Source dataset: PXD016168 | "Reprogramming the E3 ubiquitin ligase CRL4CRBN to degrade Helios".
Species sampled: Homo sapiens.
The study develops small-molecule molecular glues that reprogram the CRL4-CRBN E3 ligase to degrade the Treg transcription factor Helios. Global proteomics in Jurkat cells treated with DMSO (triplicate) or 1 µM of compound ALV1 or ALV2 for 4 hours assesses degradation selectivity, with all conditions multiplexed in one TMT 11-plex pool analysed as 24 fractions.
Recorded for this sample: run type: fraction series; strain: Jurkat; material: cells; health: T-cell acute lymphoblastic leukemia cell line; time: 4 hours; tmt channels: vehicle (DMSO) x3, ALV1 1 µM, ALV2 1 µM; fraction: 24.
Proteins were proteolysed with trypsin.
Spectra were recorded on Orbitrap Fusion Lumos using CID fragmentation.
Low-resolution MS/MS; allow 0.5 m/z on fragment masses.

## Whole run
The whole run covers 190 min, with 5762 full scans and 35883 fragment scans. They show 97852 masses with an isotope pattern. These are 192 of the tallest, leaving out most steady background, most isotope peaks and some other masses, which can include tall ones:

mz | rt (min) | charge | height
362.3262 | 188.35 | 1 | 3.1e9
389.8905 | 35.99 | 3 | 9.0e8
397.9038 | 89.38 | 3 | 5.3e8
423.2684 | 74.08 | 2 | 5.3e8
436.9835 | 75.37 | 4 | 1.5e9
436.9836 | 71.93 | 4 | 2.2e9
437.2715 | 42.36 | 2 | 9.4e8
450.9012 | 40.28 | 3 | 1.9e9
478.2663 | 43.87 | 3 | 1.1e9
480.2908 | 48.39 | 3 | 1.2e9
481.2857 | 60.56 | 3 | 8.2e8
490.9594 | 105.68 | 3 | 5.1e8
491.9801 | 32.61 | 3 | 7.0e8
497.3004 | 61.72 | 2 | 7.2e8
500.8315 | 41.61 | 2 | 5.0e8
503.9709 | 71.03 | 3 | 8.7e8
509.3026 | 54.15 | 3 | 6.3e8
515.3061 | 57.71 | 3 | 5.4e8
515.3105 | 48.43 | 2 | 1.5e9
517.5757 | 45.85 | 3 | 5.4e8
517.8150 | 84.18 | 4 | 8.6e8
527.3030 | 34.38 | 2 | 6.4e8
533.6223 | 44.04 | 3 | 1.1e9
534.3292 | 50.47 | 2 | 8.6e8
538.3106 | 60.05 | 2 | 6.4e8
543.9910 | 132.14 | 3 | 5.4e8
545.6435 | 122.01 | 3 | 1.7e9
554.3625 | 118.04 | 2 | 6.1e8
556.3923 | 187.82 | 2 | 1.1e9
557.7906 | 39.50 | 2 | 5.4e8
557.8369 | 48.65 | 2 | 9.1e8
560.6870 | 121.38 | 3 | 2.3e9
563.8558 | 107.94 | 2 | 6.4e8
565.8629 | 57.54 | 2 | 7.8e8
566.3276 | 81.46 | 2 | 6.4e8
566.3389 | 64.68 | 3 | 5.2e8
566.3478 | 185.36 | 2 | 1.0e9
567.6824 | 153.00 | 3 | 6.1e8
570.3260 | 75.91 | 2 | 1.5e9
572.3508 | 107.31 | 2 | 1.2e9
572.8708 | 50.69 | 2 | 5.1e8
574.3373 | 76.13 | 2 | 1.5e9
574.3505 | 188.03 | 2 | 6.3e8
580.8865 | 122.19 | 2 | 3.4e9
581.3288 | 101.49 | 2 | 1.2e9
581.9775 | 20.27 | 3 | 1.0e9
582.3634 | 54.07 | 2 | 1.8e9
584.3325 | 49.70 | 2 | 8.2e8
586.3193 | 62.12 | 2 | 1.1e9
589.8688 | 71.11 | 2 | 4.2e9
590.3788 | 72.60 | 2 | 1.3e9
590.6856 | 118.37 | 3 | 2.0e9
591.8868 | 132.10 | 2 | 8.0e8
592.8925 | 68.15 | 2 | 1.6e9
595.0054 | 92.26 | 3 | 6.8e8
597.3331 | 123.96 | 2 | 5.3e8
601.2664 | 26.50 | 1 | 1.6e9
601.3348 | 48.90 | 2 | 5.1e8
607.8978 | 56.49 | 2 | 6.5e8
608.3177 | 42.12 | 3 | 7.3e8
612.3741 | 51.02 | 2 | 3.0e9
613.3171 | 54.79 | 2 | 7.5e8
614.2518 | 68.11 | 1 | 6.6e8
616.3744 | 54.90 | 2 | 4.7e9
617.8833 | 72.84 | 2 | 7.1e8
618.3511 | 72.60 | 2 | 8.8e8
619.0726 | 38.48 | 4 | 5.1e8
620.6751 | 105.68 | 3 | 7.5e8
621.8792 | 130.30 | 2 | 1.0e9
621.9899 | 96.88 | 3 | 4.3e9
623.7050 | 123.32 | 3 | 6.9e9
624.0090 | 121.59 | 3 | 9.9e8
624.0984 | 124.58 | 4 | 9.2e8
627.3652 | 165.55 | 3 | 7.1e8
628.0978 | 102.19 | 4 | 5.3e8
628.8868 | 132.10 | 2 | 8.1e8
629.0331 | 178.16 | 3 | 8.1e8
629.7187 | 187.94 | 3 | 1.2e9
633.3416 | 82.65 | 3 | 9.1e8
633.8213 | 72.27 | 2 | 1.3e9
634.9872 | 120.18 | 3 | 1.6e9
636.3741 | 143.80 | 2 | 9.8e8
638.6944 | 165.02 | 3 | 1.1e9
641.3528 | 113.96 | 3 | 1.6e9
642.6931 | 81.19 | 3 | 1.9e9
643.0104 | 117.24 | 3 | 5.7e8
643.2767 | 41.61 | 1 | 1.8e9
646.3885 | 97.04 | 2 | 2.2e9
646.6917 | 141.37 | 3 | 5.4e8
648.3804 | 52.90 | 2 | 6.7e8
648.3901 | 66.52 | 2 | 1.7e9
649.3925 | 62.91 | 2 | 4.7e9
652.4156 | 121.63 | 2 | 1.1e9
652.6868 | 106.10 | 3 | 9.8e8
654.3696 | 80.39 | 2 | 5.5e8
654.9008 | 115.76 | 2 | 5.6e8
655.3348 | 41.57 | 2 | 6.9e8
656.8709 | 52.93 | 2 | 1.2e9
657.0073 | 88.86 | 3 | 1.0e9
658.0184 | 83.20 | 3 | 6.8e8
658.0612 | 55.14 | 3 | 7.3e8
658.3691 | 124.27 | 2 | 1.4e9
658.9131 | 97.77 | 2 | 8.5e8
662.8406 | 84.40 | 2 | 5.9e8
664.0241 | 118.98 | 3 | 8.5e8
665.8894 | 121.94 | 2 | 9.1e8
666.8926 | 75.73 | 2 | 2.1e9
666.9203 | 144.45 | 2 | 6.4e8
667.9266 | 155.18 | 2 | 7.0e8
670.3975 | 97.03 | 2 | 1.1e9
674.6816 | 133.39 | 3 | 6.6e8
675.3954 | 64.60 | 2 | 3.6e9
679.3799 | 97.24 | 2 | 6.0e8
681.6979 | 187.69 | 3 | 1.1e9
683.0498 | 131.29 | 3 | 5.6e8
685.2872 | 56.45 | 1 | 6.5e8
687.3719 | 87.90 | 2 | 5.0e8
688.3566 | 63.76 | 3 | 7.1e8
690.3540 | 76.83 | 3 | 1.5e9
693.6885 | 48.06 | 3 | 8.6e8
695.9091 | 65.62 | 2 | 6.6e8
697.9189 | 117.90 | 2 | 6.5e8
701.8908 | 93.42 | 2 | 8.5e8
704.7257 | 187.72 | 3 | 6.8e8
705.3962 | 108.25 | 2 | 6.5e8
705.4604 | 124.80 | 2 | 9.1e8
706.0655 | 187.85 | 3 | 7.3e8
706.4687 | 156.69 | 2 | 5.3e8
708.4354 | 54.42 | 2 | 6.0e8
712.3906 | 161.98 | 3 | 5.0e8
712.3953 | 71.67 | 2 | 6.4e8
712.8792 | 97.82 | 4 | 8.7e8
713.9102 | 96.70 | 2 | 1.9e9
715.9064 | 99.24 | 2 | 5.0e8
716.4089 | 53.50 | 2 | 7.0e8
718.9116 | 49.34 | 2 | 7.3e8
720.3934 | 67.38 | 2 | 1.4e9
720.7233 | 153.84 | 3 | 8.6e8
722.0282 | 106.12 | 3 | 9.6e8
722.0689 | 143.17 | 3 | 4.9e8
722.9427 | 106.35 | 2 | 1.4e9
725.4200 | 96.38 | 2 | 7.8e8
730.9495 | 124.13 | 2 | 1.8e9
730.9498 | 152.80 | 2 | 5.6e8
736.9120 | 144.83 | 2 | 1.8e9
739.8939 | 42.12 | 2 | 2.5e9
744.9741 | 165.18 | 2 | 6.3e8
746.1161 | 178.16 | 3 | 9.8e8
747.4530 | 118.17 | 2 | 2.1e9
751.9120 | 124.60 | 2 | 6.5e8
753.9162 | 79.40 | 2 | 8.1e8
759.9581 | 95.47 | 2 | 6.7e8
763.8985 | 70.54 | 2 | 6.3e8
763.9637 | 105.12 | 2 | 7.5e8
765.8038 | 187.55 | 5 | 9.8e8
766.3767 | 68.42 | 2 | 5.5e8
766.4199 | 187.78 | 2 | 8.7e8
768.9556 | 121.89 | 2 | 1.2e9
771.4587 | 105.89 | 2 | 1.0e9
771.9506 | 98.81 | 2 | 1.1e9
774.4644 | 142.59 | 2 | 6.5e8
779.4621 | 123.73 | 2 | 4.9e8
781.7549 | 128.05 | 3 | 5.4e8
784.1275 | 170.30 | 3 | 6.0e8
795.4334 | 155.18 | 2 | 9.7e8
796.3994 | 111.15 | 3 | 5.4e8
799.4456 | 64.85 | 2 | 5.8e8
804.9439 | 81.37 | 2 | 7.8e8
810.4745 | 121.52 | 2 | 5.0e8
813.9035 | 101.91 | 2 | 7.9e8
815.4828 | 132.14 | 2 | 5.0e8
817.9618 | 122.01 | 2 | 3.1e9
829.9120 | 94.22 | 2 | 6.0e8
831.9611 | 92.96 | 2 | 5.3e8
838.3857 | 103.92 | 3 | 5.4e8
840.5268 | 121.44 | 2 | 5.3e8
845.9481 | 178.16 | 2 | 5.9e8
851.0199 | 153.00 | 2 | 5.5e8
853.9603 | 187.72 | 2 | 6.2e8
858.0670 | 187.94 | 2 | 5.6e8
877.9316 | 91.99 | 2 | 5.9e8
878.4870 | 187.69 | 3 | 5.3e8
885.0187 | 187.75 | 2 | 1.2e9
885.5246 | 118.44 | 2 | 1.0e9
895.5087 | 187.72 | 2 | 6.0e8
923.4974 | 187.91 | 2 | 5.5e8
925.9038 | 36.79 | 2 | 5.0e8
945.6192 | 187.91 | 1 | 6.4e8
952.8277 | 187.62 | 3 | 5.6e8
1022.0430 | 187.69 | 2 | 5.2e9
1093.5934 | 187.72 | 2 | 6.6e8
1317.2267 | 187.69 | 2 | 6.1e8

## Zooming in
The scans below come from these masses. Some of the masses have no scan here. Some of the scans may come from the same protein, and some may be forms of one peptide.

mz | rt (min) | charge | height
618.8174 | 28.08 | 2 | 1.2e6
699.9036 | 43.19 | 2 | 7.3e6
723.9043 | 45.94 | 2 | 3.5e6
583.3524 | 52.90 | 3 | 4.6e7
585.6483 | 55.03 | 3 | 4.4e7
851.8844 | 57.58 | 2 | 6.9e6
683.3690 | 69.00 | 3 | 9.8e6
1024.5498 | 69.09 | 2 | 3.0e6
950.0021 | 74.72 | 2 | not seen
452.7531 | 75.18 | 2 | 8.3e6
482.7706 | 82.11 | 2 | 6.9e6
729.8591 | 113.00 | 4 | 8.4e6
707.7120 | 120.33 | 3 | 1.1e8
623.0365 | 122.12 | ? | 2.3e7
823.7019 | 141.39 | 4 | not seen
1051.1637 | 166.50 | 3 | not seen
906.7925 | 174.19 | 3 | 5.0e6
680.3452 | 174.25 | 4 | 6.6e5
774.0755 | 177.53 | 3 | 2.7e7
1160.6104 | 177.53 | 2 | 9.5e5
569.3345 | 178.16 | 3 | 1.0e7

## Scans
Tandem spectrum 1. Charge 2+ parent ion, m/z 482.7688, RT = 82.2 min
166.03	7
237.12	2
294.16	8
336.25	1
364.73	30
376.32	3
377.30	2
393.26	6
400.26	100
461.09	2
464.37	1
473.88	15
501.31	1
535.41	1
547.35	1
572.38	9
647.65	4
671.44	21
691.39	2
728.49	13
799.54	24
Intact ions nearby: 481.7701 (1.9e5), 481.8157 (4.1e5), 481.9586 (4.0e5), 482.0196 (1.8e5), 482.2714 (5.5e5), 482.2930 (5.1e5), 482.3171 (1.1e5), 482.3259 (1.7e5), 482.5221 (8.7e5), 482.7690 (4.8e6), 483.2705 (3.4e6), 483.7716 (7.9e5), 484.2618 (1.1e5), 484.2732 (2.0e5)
Suggested sequence: [TMT6plex]-EAAAVGAF, probability 99%
Protein: Methionine adenosyltransferase 2 subunit beta (MAT2B, Q9NZL9)
Identified fragments: 166.03 -> y1; 237.12 -> y2; 294.16 -> y3; 393.26 -> y4; 473.88 -> precursor-H2O 2+; 501.31 -> b3; 572.38 -> b4; 671.44 -> b5; 728.49 -> b6; 799.54 -> b7

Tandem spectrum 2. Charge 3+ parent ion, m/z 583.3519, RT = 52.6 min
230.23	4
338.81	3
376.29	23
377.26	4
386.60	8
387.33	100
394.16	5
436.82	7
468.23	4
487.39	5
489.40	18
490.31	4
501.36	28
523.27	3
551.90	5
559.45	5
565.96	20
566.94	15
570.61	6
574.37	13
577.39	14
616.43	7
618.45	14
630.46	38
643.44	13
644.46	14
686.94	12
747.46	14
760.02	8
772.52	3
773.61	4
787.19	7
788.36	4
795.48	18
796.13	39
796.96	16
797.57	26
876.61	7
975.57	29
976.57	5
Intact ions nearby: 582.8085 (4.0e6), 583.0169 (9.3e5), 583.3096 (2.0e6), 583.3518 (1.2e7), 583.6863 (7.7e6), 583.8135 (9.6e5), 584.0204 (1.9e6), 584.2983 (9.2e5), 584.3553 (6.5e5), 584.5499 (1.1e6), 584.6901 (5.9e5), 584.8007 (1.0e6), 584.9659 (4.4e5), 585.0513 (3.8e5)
Suggested sequence: [TMT6plex]-K[TMT6plex]ADVEEEIK[TMT6plex], probability 99%
Protein: Rab GTPase-binding effector protein 1 (RABEP1, Q15276)
Identified fragments: 376.29 -> y1; 377.26 -> y1 iso1; 387.33 -> b3 2+; 436.82 -> b4 2+; 489.40 -> y2; 490.31 -> y2 iso1; 501.36 -> b5 2+; 559.45 -> a1; 565.96 -> b6 2+; 577.39 -> precursor-H2O 3+; 618.45 -> y3; 630.46 -> a2 or b7 2+; 686.94 -> b8 2+; 747.46 -> y4; 773.61 -> b3; 876.61 -> y5; 975.57 -> y6; 976.57 -> y6 iso1

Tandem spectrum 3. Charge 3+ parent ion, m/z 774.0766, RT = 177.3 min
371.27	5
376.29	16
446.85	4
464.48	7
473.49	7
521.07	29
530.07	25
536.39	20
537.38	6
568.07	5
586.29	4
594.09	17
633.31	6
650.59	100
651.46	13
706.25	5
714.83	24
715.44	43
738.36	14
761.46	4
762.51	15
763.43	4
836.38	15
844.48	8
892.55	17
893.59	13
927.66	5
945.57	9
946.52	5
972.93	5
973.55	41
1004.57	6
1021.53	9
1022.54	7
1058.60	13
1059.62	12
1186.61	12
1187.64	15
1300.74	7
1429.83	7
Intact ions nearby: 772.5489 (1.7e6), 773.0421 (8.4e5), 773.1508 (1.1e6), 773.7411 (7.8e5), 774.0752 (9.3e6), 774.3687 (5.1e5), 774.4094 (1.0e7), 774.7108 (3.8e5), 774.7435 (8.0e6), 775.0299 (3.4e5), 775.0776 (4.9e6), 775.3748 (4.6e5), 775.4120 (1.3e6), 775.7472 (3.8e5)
Suggested sequence: [TMT6plex]-ENLEETLQLEIENC[Carbamidomethyl]K[TMT6plex], probability 99%
Protein: Rab GTPase-binding effector protein 1 (RABEP1, Q15276)
Identified fragments: 376.29 -> y1; 446.85 -> y5 2+; 521.07 -> b7-H2O 2+; 530.07 -> b7 2+; 536.39 -> y2; 537.38 -> y2 iso1; 568.07 -> y7 2+; 586.29 -> b3; 594.09 -> b8 2+; 633.31 -> y3-NH3; 650.59 -> b9 2+; 714.83 -> b10 2+; 715.44 -> b4; 761.46 -> y4-H2O; 762.51 -> b11-H2O 2+ or y4-NH3; 836.38 -> b12 2+; 844.48 -> b5; 892.55 -> y5; 945.57 -> b6; 946.52 -> b6 iso1; 1004.57 -> y6-NH3; 1021.53 -> y6; 1022.54 -> y6 iso1; 1058.60 -> b7; 1186.61 -> b8

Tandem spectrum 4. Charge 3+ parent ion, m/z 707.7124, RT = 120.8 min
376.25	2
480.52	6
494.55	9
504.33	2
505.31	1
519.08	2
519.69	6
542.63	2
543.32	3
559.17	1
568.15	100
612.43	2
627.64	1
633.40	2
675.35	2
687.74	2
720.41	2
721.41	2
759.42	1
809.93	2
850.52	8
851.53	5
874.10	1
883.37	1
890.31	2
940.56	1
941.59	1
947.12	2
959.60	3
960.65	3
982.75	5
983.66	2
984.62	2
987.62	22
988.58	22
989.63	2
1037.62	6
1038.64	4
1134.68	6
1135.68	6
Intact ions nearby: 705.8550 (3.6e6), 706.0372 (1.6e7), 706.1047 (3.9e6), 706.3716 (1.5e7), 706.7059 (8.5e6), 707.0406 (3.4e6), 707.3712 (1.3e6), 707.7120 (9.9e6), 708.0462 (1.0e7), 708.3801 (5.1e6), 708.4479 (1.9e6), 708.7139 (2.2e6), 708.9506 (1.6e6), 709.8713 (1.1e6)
Suggested sequence: [TMT6plex]-LSLC[Carbamidomethyl]FHPPGYSEQK[TMT6plex], probability 99%
Protein: Guanine nucleotide-binding protein-like 1 (GNL1, P36915)
Identified fragments: 494.55 -> b6 2+; 504.33 -> y2; 519.69 -> y7 2+; 543.32 -> b3; 568.15 -> y8 2+; 720.41 -> y4; 850.52 -> b5; 851.53 -> b5 iso1; 959.60 -> a6; 987.62 -> b6; 1037.62 -> y7; 1038.64 -> y7 iso1; 1134.68 -> y8

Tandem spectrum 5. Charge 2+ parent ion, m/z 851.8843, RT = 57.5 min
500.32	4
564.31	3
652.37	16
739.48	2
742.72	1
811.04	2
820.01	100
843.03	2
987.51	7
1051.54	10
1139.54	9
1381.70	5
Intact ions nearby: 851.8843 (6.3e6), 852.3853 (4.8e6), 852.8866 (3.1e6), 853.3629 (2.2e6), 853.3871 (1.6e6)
Suggested sequence: [TMT6plex]-FC[Carbamidomethyl]DSPTSDLEM[Oxidation]R, probability 90%
Protein: Zinc finger protein 609 (ZNF609, O15014)
Identified fragments: 564.31 -> y4; 652.37 -> b3; 739.48 -> b4; 1051.54 -> y9; 1139.54 -> b8; 1381.70 -> b10

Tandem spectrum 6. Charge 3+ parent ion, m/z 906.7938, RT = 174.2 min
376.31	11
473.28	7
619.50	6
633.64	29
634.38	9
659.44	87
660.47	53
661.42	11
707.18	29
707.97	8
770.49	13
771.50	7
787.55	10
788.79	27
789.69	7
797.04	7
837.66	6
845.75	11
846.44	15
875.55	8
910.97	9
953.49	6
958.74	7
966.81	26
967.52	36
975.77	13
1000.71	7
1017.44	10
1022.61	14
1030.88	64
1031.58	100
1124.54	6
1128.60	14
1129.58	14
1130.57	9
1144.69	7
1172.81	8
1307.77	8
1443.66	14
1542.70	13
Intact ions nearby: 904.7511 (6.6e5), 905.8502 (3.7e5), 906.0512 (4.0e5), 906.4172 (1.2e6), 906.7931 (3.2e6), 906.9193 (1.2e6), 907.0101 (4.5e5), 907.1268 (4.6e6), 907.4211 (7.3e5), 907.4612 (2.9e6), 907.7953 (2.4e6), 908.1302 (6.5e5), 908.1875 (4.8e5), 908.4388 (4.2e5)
Suggested sequence: [TMT6plex]-QDSIYYEHFYNELQPWK[TMT6plex], probability 99%
Protein: Protein O-glucosyltransferase 2 (POGLUT2, Q6UW63)
Identified fragments: 376.31 -> y1; 473.28 -> b2; 633.64 -> b8 2+; 659.44 -> y3; 707.18 -> b9 2+; 770.49 -> y4-NH3; 771.50 -> y4-NH3 iso1; 787.55 -> y4; 788.79 -> b10 2+; 845.75 -> b11 2+; 966.81 -> b13 2+; 1030.88 -> b14 2+; 1128.60 -> b7

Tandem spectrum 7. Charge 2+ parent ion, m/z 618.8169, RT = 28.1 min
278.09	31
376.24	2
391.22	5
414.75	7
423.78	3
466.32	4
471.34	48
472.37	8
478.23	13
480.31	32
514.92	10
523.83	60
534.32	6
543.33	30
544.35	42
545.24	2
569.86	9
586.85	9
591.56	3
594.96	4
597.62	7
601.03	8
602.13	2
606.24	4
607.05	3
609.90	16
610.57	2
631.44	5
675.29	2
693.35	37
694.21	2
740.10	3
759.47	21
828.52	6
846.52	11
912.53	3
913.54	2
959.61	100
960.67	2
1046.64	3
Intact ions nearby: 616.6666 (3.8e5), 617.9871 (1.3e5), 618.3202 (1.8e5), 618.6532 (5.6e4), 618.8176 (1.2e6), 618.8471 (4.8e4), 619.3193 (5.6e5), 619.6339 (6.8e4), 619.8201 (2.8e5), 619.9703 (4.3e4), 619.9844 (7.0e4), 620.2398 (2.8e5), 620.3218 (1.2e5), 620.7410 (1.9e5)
Suggested sequence: [TMT6plex]-NTVSQSISGD, probability 99%
Protein: Eukaryotic translation initiation factor 2A (EIF2A, Q9BY44)
Identified fragments: 278.09 -> y3; 391.22 -> y4; 478.23 -> y5; 544.35 -> b3; 545.24 -> b3 iso1; 606.24 -> y6; 609.90 -> precursor-H2O 2+; 631.44 -> b4; 675.29 -> y7-H2O; 693.35 -> y7; 694.21 -> y7 iso1; 759.47 -> b5; 828.52 -> b6-H2O; 846.52 -> b6; 959.61 -> b7; 960.67 -> b7 iso1; 1046.64 -> b8

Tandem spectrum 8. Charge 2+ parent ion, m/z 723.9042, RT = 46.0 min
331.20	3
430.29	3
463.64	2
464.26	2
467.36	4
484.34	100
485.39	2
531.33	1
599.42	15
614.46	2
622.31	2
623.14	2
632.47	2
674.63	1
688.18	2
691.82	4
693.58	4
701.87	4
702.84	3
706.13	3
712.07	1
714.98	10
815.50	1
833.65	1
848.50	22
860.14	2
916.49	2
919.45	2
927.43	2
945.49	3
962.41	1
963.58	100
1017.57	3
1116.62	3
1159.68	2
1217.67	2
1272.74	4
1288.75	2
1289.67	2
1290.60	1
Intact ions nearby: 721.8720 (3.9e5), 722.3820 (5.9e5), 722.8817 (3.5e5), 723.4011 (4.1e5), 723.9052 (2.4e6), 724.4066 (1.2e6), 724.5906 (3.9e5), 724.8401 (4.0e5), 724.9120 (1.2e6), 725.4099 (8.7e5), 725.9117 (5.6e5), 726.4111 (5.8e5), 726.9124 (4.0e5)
Suggested sequence: [TMT6plex]-TVTTTDDPVIR, probability 99%
Protein: Eukaryotic translation initiation factor 3 subunit D (EIF3D, O15371)
Identified fragments: 331.20 -> b1; 430.29 -> b2; 467.36 -> y4-NH3; 484.34 -> y4; 485.39 -> y4 iso1; 599.42 -> y5; 614.46 -> b4-H2O; 632.47 -> b4; 714.98 -> precursor-H2O 2+; 848.50 -> b6; 945.49 -> b7-H2O; 963.58 -> b7; 1017.57 -> y9; 1116.62 -> y10; 1159.68 -> b9; 1272.74 -> b10

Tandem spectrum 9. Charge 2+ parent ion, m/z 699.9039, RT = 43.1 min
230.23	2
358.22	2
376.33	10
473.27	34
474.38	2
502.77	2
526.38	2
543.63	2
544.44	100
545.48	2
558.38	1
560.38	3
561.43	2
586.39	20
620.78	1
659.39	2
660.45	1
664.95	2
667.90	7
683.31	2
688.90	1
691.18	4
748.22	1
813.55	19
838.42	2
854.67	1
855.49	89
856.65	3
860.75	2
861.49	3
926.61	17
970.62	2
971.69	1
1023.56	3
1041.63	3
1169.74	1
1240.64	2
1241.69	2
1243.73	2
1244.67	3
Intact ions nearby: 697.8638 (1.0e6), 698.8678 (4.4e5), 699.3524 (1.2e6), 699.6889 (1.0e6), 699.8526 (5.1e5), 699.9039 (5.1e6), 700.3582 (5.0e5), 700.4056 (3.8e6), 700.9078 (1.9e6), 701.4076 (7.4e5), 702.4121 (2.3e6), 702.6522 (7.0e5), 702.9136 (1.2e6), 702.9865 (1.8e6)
Suggested sequence: [TMT6plex]-QDLPGDPAK[TMT6plex], probability 99%
Protein: Mitochondrial protein C2orf69 (C2orf69, Q8N8R5)
Identified fragments: 376.33 -> y1; 473.27 -> b2; 474.38 -> b2 iso1; 544.44 -> y3; 545.48 -> y3 iso1; 558.38 -> a3; 586.39 -> b3; 659.39 -> y4; 691.18 -> precursor-H2O 2+; 813.55 -> y6; 855.49 -> b6; 856.65 -> b6 iso1; 926.61 -> y7; 1041.63 -> y8

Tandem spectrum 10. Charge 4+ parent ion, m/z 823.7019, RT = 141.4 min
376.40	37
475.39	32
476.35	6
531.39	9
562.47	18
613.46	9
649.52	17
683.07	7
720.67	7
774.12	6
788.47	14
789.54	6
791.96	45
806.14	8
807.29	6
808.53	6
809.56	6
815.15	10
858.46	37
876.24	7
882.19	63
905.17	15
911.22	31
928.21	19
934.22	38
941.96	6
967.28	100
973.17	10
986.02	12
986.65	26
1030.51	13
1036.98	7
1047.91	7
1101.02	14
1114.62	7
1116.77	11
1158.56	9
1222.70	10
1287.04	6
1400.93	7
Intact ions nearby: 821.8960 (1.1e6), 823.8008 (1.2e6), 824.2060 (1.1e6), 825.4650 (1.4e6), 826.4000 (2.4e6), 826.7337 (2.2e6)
Suggested sequence: [TMT6plex]-LENTTPTQPLTPLHVVTQN[Deamidated]GAEASSVK[TMT6plex], probability 75% / [TMT6plex]-LENTTPTQPLTPLHVVTQ[Deamidated]NGAEASSVK[TMT6plex], probability 20%
Protein: Zinc finger protein 609 (ZNF609, O15014)
Identified fragments (best match): 376.40 -> y1; 475.39 -> y2; 476.35 -> y2 iso1; 562.47 -> y3; 649.52 -> y4; 720.67 -> y5; 788.47 -> b5; 789.54 -> b5 iso1; 934.22 -> y16 2+; 986.02 -> b16 2+; 986.65 -> b7; 1036.98 -> b17 2+; 1101.02 -> b18 2+; 1114.62 -> b8; 1158.56 -> b19 2+; 1287.04 -> b22 2+

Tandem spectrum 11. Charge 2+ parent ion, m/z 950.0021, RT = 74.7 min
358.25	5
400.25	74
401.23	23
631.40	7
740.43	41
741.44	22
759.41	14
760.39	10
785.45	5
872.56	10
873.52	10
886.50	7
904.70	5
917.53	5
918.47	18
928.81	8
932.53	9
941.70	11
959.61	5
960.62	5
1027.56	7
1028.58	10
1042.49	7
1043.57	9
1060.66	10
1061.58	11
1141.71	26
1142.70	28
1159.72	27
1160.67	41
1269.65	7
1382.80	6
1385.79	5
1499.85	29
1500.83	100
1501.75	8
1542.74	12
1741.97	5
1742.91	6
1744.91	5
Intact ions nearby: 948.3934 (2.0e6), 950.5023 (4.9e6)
Suggested sequence: [TMT6plex]-QC[Carbamidomethyl]LQLSTVPGADPQR, probability 99%
Protein: Mitochondrial protein C2orf69 (C2orf69, Q8N8R5)
Identified fragments: 358.25 -> b1; 400.25 -> y3; 401.23 -> y3 iso1; 631.40 -> b3; 740.43 -> y7; 759.41 -> b4; 872.56 -> b5; 959.61 -> b6; 1027.56 -> y10; 1042.49 -> b7-H2O; 1043.57 -> b7-NH3; 1060.66 -> b7; 1141.71 -> b8-H2O; 1142.70 -> b8-NH3; 1159.72 -> b8; 1499.85 -> b12

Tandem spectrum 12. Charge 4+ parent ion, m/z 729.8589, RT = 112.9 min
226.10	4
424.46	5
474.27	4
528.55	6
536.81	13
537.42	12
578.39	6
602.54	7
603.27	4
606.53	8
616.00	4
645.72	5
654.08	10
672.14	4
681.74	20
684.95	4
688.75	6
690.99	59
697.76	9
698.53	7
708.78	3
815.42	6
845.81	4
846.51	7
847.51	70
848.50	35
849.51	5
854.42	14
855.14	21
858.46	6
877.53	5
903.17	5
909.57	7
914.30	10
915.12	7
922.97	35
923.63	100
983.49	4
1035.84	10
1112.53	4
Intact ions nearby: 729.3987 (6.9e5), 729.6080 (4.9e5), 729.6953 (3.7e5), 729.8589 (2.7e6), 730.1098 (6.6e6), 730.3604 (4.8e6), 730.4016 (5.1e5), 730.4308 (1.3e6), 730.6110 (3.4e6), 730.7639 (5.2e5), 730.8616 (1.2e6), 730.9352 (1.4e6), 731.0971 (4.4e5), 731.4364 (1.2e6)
Suggested sequence: [TMT6plex]-GYQFEEENPLRDHPQPFEEGLR, probability 99%
Protein: Peroxisomal targeting signal 1 receptor (PEX5, P50542)
Identified fragments: 424.46 -> y7 2+; 474.27 -> y4; 536.81 -> y9 2+; 578.39 -> b3; 602.54 -> y15 3+; 603.27 -> y5; 654.08 -> y11-H2O 2+; 690.99 -> b15 3+; 847.51 -> y7; 848.50 -> y7 iso1; 854.42 -> b5 or b12 2+; 903.17 -> y15 2+; 922.97 -> b13 2+; 983.49 -> b6; 1035.84 -> b15 2+; 1112.53 -> b7

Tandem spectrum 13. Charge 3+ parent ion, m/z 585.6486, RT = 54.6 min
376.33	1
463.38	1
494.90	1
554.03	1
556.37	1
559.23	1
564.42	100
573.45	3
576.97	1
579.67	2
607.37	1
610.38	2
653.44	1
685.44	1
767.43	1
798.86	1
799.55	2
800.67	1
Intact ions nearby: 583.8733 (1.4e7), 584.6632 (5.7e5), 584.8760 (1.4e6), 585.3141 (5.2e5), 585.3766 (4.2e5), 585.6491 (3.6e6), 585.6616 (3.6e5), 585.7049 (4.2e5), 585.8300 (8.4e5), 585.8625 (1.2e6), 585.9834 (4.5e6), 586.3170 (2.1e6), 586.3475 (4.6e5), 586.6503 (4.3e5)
Suggested sequence: [TMT6plex]-RPPWSYEM[Oxidation]SK[TMT6plex], probability 99%
Protein: Guanine nucleotide-binding protein-like 1 (GNL1, P36915)
Identified fragments: 564.42 -> b7-H2O 2+; 573.45 -> b7 2+

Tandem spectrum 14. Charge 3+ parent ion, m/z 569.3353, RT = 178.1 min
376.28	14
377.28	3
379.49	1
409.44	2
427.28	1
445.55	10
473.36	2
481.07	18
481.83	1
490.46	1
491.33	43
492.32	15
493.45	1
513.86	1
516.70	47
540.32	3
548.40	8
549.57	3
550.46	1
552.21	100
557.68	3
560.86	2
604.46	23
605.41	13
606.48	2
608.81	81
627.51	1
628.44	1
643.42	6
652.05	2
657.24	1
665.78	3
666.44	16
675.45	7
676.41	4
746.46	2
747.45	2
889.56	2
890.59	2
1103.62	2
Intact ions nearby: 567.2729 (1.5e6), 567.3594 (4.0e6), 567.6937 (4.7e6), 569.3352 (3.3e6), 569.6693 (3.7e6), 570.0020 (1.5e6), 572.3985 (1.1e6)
Suggested sequence: [TMT6plex]-DFLAGGVAAAIS[Formyl]K[TMT6plex], probability 90%
Protein: ADP/ATP translocase 2 (SLC25A5, P05141)
Identified fragments: 376.28 -> y1; 377.28 -> y1 iso1; 445.55 -> b7 2+; 481.07 -> b8 2+; 491.33 -> y2; 516.70 -> b9 2+; 552.21 -> b10 2+; 604.46 -> y3; 608.81 -> b11 2+; 665.78 -> b12 2+; 675.45 -> y4; 676.41 -> b4; 746.46 -> y5; 889.56 -> b7

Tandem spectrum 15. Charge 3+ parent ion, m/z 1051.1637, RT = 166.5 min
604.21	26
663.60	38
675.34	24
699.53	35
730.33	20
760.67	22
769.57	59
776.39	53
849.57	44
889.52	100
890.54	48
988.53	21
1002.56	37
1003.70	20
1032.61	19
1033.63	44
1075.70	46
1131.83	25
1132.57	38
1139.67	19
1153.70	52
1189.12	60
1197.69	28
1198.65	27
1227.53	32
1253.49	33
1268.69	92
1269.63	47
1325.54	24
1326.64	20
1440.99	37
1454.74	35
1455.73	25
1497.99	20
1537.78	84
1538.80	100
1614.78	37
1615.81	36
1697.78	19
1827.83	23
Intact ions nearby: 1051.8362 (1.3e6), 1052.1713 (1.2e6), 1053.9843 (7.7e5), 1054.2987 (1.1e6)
Suggested sequence: [TMT6plex]-PVASDSTYFAWC[Carbamidomethyl]PDGEHILTATC[Carbamidomethyl]APR, probability 99%
Protein: Eukaryotic translation initiation factor 2A (EIF2A, Q9BY44)
Identified fragments: 604.21 -> y5; 663.60 -> y12 2+; 675.34 -> y6; 699.53 -> b5; 760.67 -> y14-H2O 2+; 769.57 -> y14 2+; 776.39 -> y7; 849.57 -> y15 2+; 889.52 -> y8; 890.54 -> y8 iso1; 1002.56 -> y9; 1003.70 -> y9 iso1; 1032.61 -> b8-H2O; 1075.70 -> b17 2+; 1131.83 -> b18 2+; 1139.67 -> y10; 1197.69 -> b9; 1227.53 -> y21 2+; 1268.69 -> y11 or b10; 1325.54 -> b22 2+ or y12; 1440.99 -> b24 2+; 1454.74 -> b11; 1455.73 -> b11 iso1; 1537.78 -> y14; 1538.80 -> y14 iso1; 1614.78 -> b12; 1615.81 -> b12 iso1; 1697.78 -> y15

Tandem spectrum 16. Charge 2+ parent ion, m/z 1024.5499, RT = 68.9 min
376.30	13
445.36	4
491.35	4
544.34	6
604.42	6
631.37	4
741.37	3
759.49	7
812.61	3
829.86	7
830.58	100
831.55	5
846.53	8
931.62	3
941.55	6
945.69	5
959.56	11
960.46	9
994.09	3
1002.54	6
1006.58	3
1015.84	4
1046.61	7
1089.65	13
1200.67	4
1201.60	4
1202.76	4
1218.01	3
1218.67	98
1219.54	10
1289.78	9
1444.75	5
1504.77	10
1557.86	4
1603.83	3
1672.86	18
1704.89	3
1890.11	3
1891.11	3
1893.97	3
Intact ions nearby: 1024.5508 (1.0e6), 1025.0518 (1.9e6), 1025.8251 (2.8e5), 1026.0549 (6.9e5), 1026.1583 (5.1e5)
Compared with scan 7, the neutral mass is about 811.47 Da heavier. Recurring here: that scan's b3, b4, b5, b6, b7 and b8. Shifted by that mass: scan 7's y3 to 1089.65 (y8 here), y4 to 1202.76 (y9 here), y5 to 1289.78 (y10 here), y7 to 1504.77 (y12 here).
Suggested sequence: [TMT6plex]-NTVSQSISGDPEIDK[TMT6plex], probability 99%
Protein: Eukaryotic translation initiation factor 2A (EIF2A, Q9BY44)
Identified fragments: 376.30 -> y1; 445.36 -> b2; 491.35 -> y2; 544.34 -> b3; 604.42 -> y3; 631.37 -> b4; 741.37 -> b5-H2O; 759.49 -> b5; 812.61 -> y5-H2O; 830.58 -> y5; 831.55 -> y5 iso1; 846.53 -> b6; 931.62 -> a7; 941.55 -> b7-H2O; 945.69 -> y6; 959.56 -> b7; 1002.54 -> y7; 1046.61 -> b8; 1089.65 -> y8; 1200.67 -> b10-H2O; 1202.76 -> y9; 1218.67 -> b10; 1219.54 -> b10 iso1; 1289.78 -> y10; 1444.75 -> b12; 1504.77 -> y12; 1557.86 -> b13; 1603.83 -> y13; 1672.86 -> b14; 1704.89 -> y14

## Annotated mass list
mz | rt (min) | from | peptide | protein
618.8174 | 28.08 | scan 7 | [TMT6plex]-NTVSQSISGD | EIF2A
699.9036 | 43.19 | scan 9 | [TMT6plex]-QDLPGDPAK[TMT6plex] | C2orf69
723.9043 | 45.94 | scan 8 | [TMT6plex]-TVTTTDDPVIR | EIF3D
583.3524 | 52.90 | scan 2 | [TMT6plex]-K[TMT6plex]ADVEEEIK[TMT6plex] | RABEP1
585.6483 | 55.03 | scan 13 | [TMT6plex]-RPPWSYEM[Oxidation]SK[TMT6plex] | GNL1
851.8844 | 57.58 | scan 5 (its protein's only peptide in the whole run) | [TMT6plex]-FC[Carbamidomethyl]DSPTSDLEM[Oxidation]R | ZNF609 (rests on one peptide)
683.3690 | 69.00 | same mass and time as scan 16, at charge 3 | [TMT6plex]-NTVSQSISGDPEIDK[TMT6plex] | EIF2A
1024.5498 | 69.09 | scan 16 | [TMT6plex]-NTVSQSISGDPEIDK[TMT6plex] | EIF2A
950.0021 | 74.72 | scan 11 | [TMT6plex]-QC[Carbamidomethyl]LQLSTVPGADPQR | C2orf69
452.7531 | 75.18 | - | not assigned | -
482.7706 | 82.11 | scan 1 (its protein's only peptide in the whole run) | [TMT6plex]-EAAAVGAF | MAT2B (rests on one peptide)
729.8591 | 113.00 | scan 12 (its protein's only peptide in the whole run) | [TMT6plex]-GYQFEEENPLRDHPQPFEEGLR | PEX5 (rests on one peptide)
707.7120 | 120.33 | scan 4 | [TMT6plex]-LSLC[Carbamidomethyl]FHPPGYSEQK[TMT6plex] | GNL1
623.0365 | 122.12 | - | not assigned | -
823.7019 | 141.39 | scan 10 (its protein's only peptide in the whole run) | [TMT6plex]-LENTTPTQPLTPLHVVTQN[Deamidated]GAEASSVK[TMT6plex] (site uncertain) | ZNF609 (rests on one peptide)
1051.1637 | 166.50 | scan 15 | [TMT6plex]-PVASDSTYFAWC[Carbamidomethyl]PDGEHILTATC[Carbamidomethyl]APR | EIF2A
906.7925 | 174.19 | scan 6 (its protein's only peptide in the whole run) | [TMT6plex]-QDSIYYEHFYNELQPWK[TMT6plex] | POGLUT2 (rests on one peptide)
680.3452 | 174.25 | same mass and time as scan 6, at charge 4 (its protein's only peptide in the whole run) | [TMT6plex]-QDSIYYEHFYNELQPWK[TMT6plex] | POGLUT2 (rests on one peptide)
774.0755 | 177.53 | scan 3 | [TMT6plex]-ENLEETLQLEIENC[Carbamidomethyl]K[TMT6plex] | RABEP1
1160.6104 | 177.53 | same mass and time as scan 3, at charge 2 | [TMT6plex]-ENLEETLQLEIENC[Carbamidomethyl]K[TMT6plex] | RABEP1
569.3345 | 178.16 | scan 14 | [TMT6plex]-DFLAGGVAAAIS[Formyl]K[TMT6plex] | SLC25A5

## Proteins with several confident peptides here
- Scans 2 and 3: 2 peptides of Rab GTPase-binding effector protein 1 (RABEP1, Q15276). These scans cover residues 337-345 and 721-735 of its 862 residues.
- Scans 4 and 13: 2 peptides of Guanine nucleotide-binding protein-like 1 (GNL1, P36915). These scans cover residues 132-141 and 514-527 of its 607 residues.
- Scans 5 and 10: 2 peptides of Zinc finger protein 609 (ZNF609, O15014). These scans cover residues 355-366 and 813-839 of its 1411 residues.
- Scans 7, 15 and 16: 3 peptides of Eukaryotic translation initiation factor 2A (EIF2A, Q9BY44). These scans cover residues 355-380 and 521-535 of its 585 residues.
- Scans 9 and 11: 2 peptides of Mitochondrial protein C2orf69 (C2orf69, Q8N8R5). These scans cover residues 53-67 and 84-92 of its 385 residues.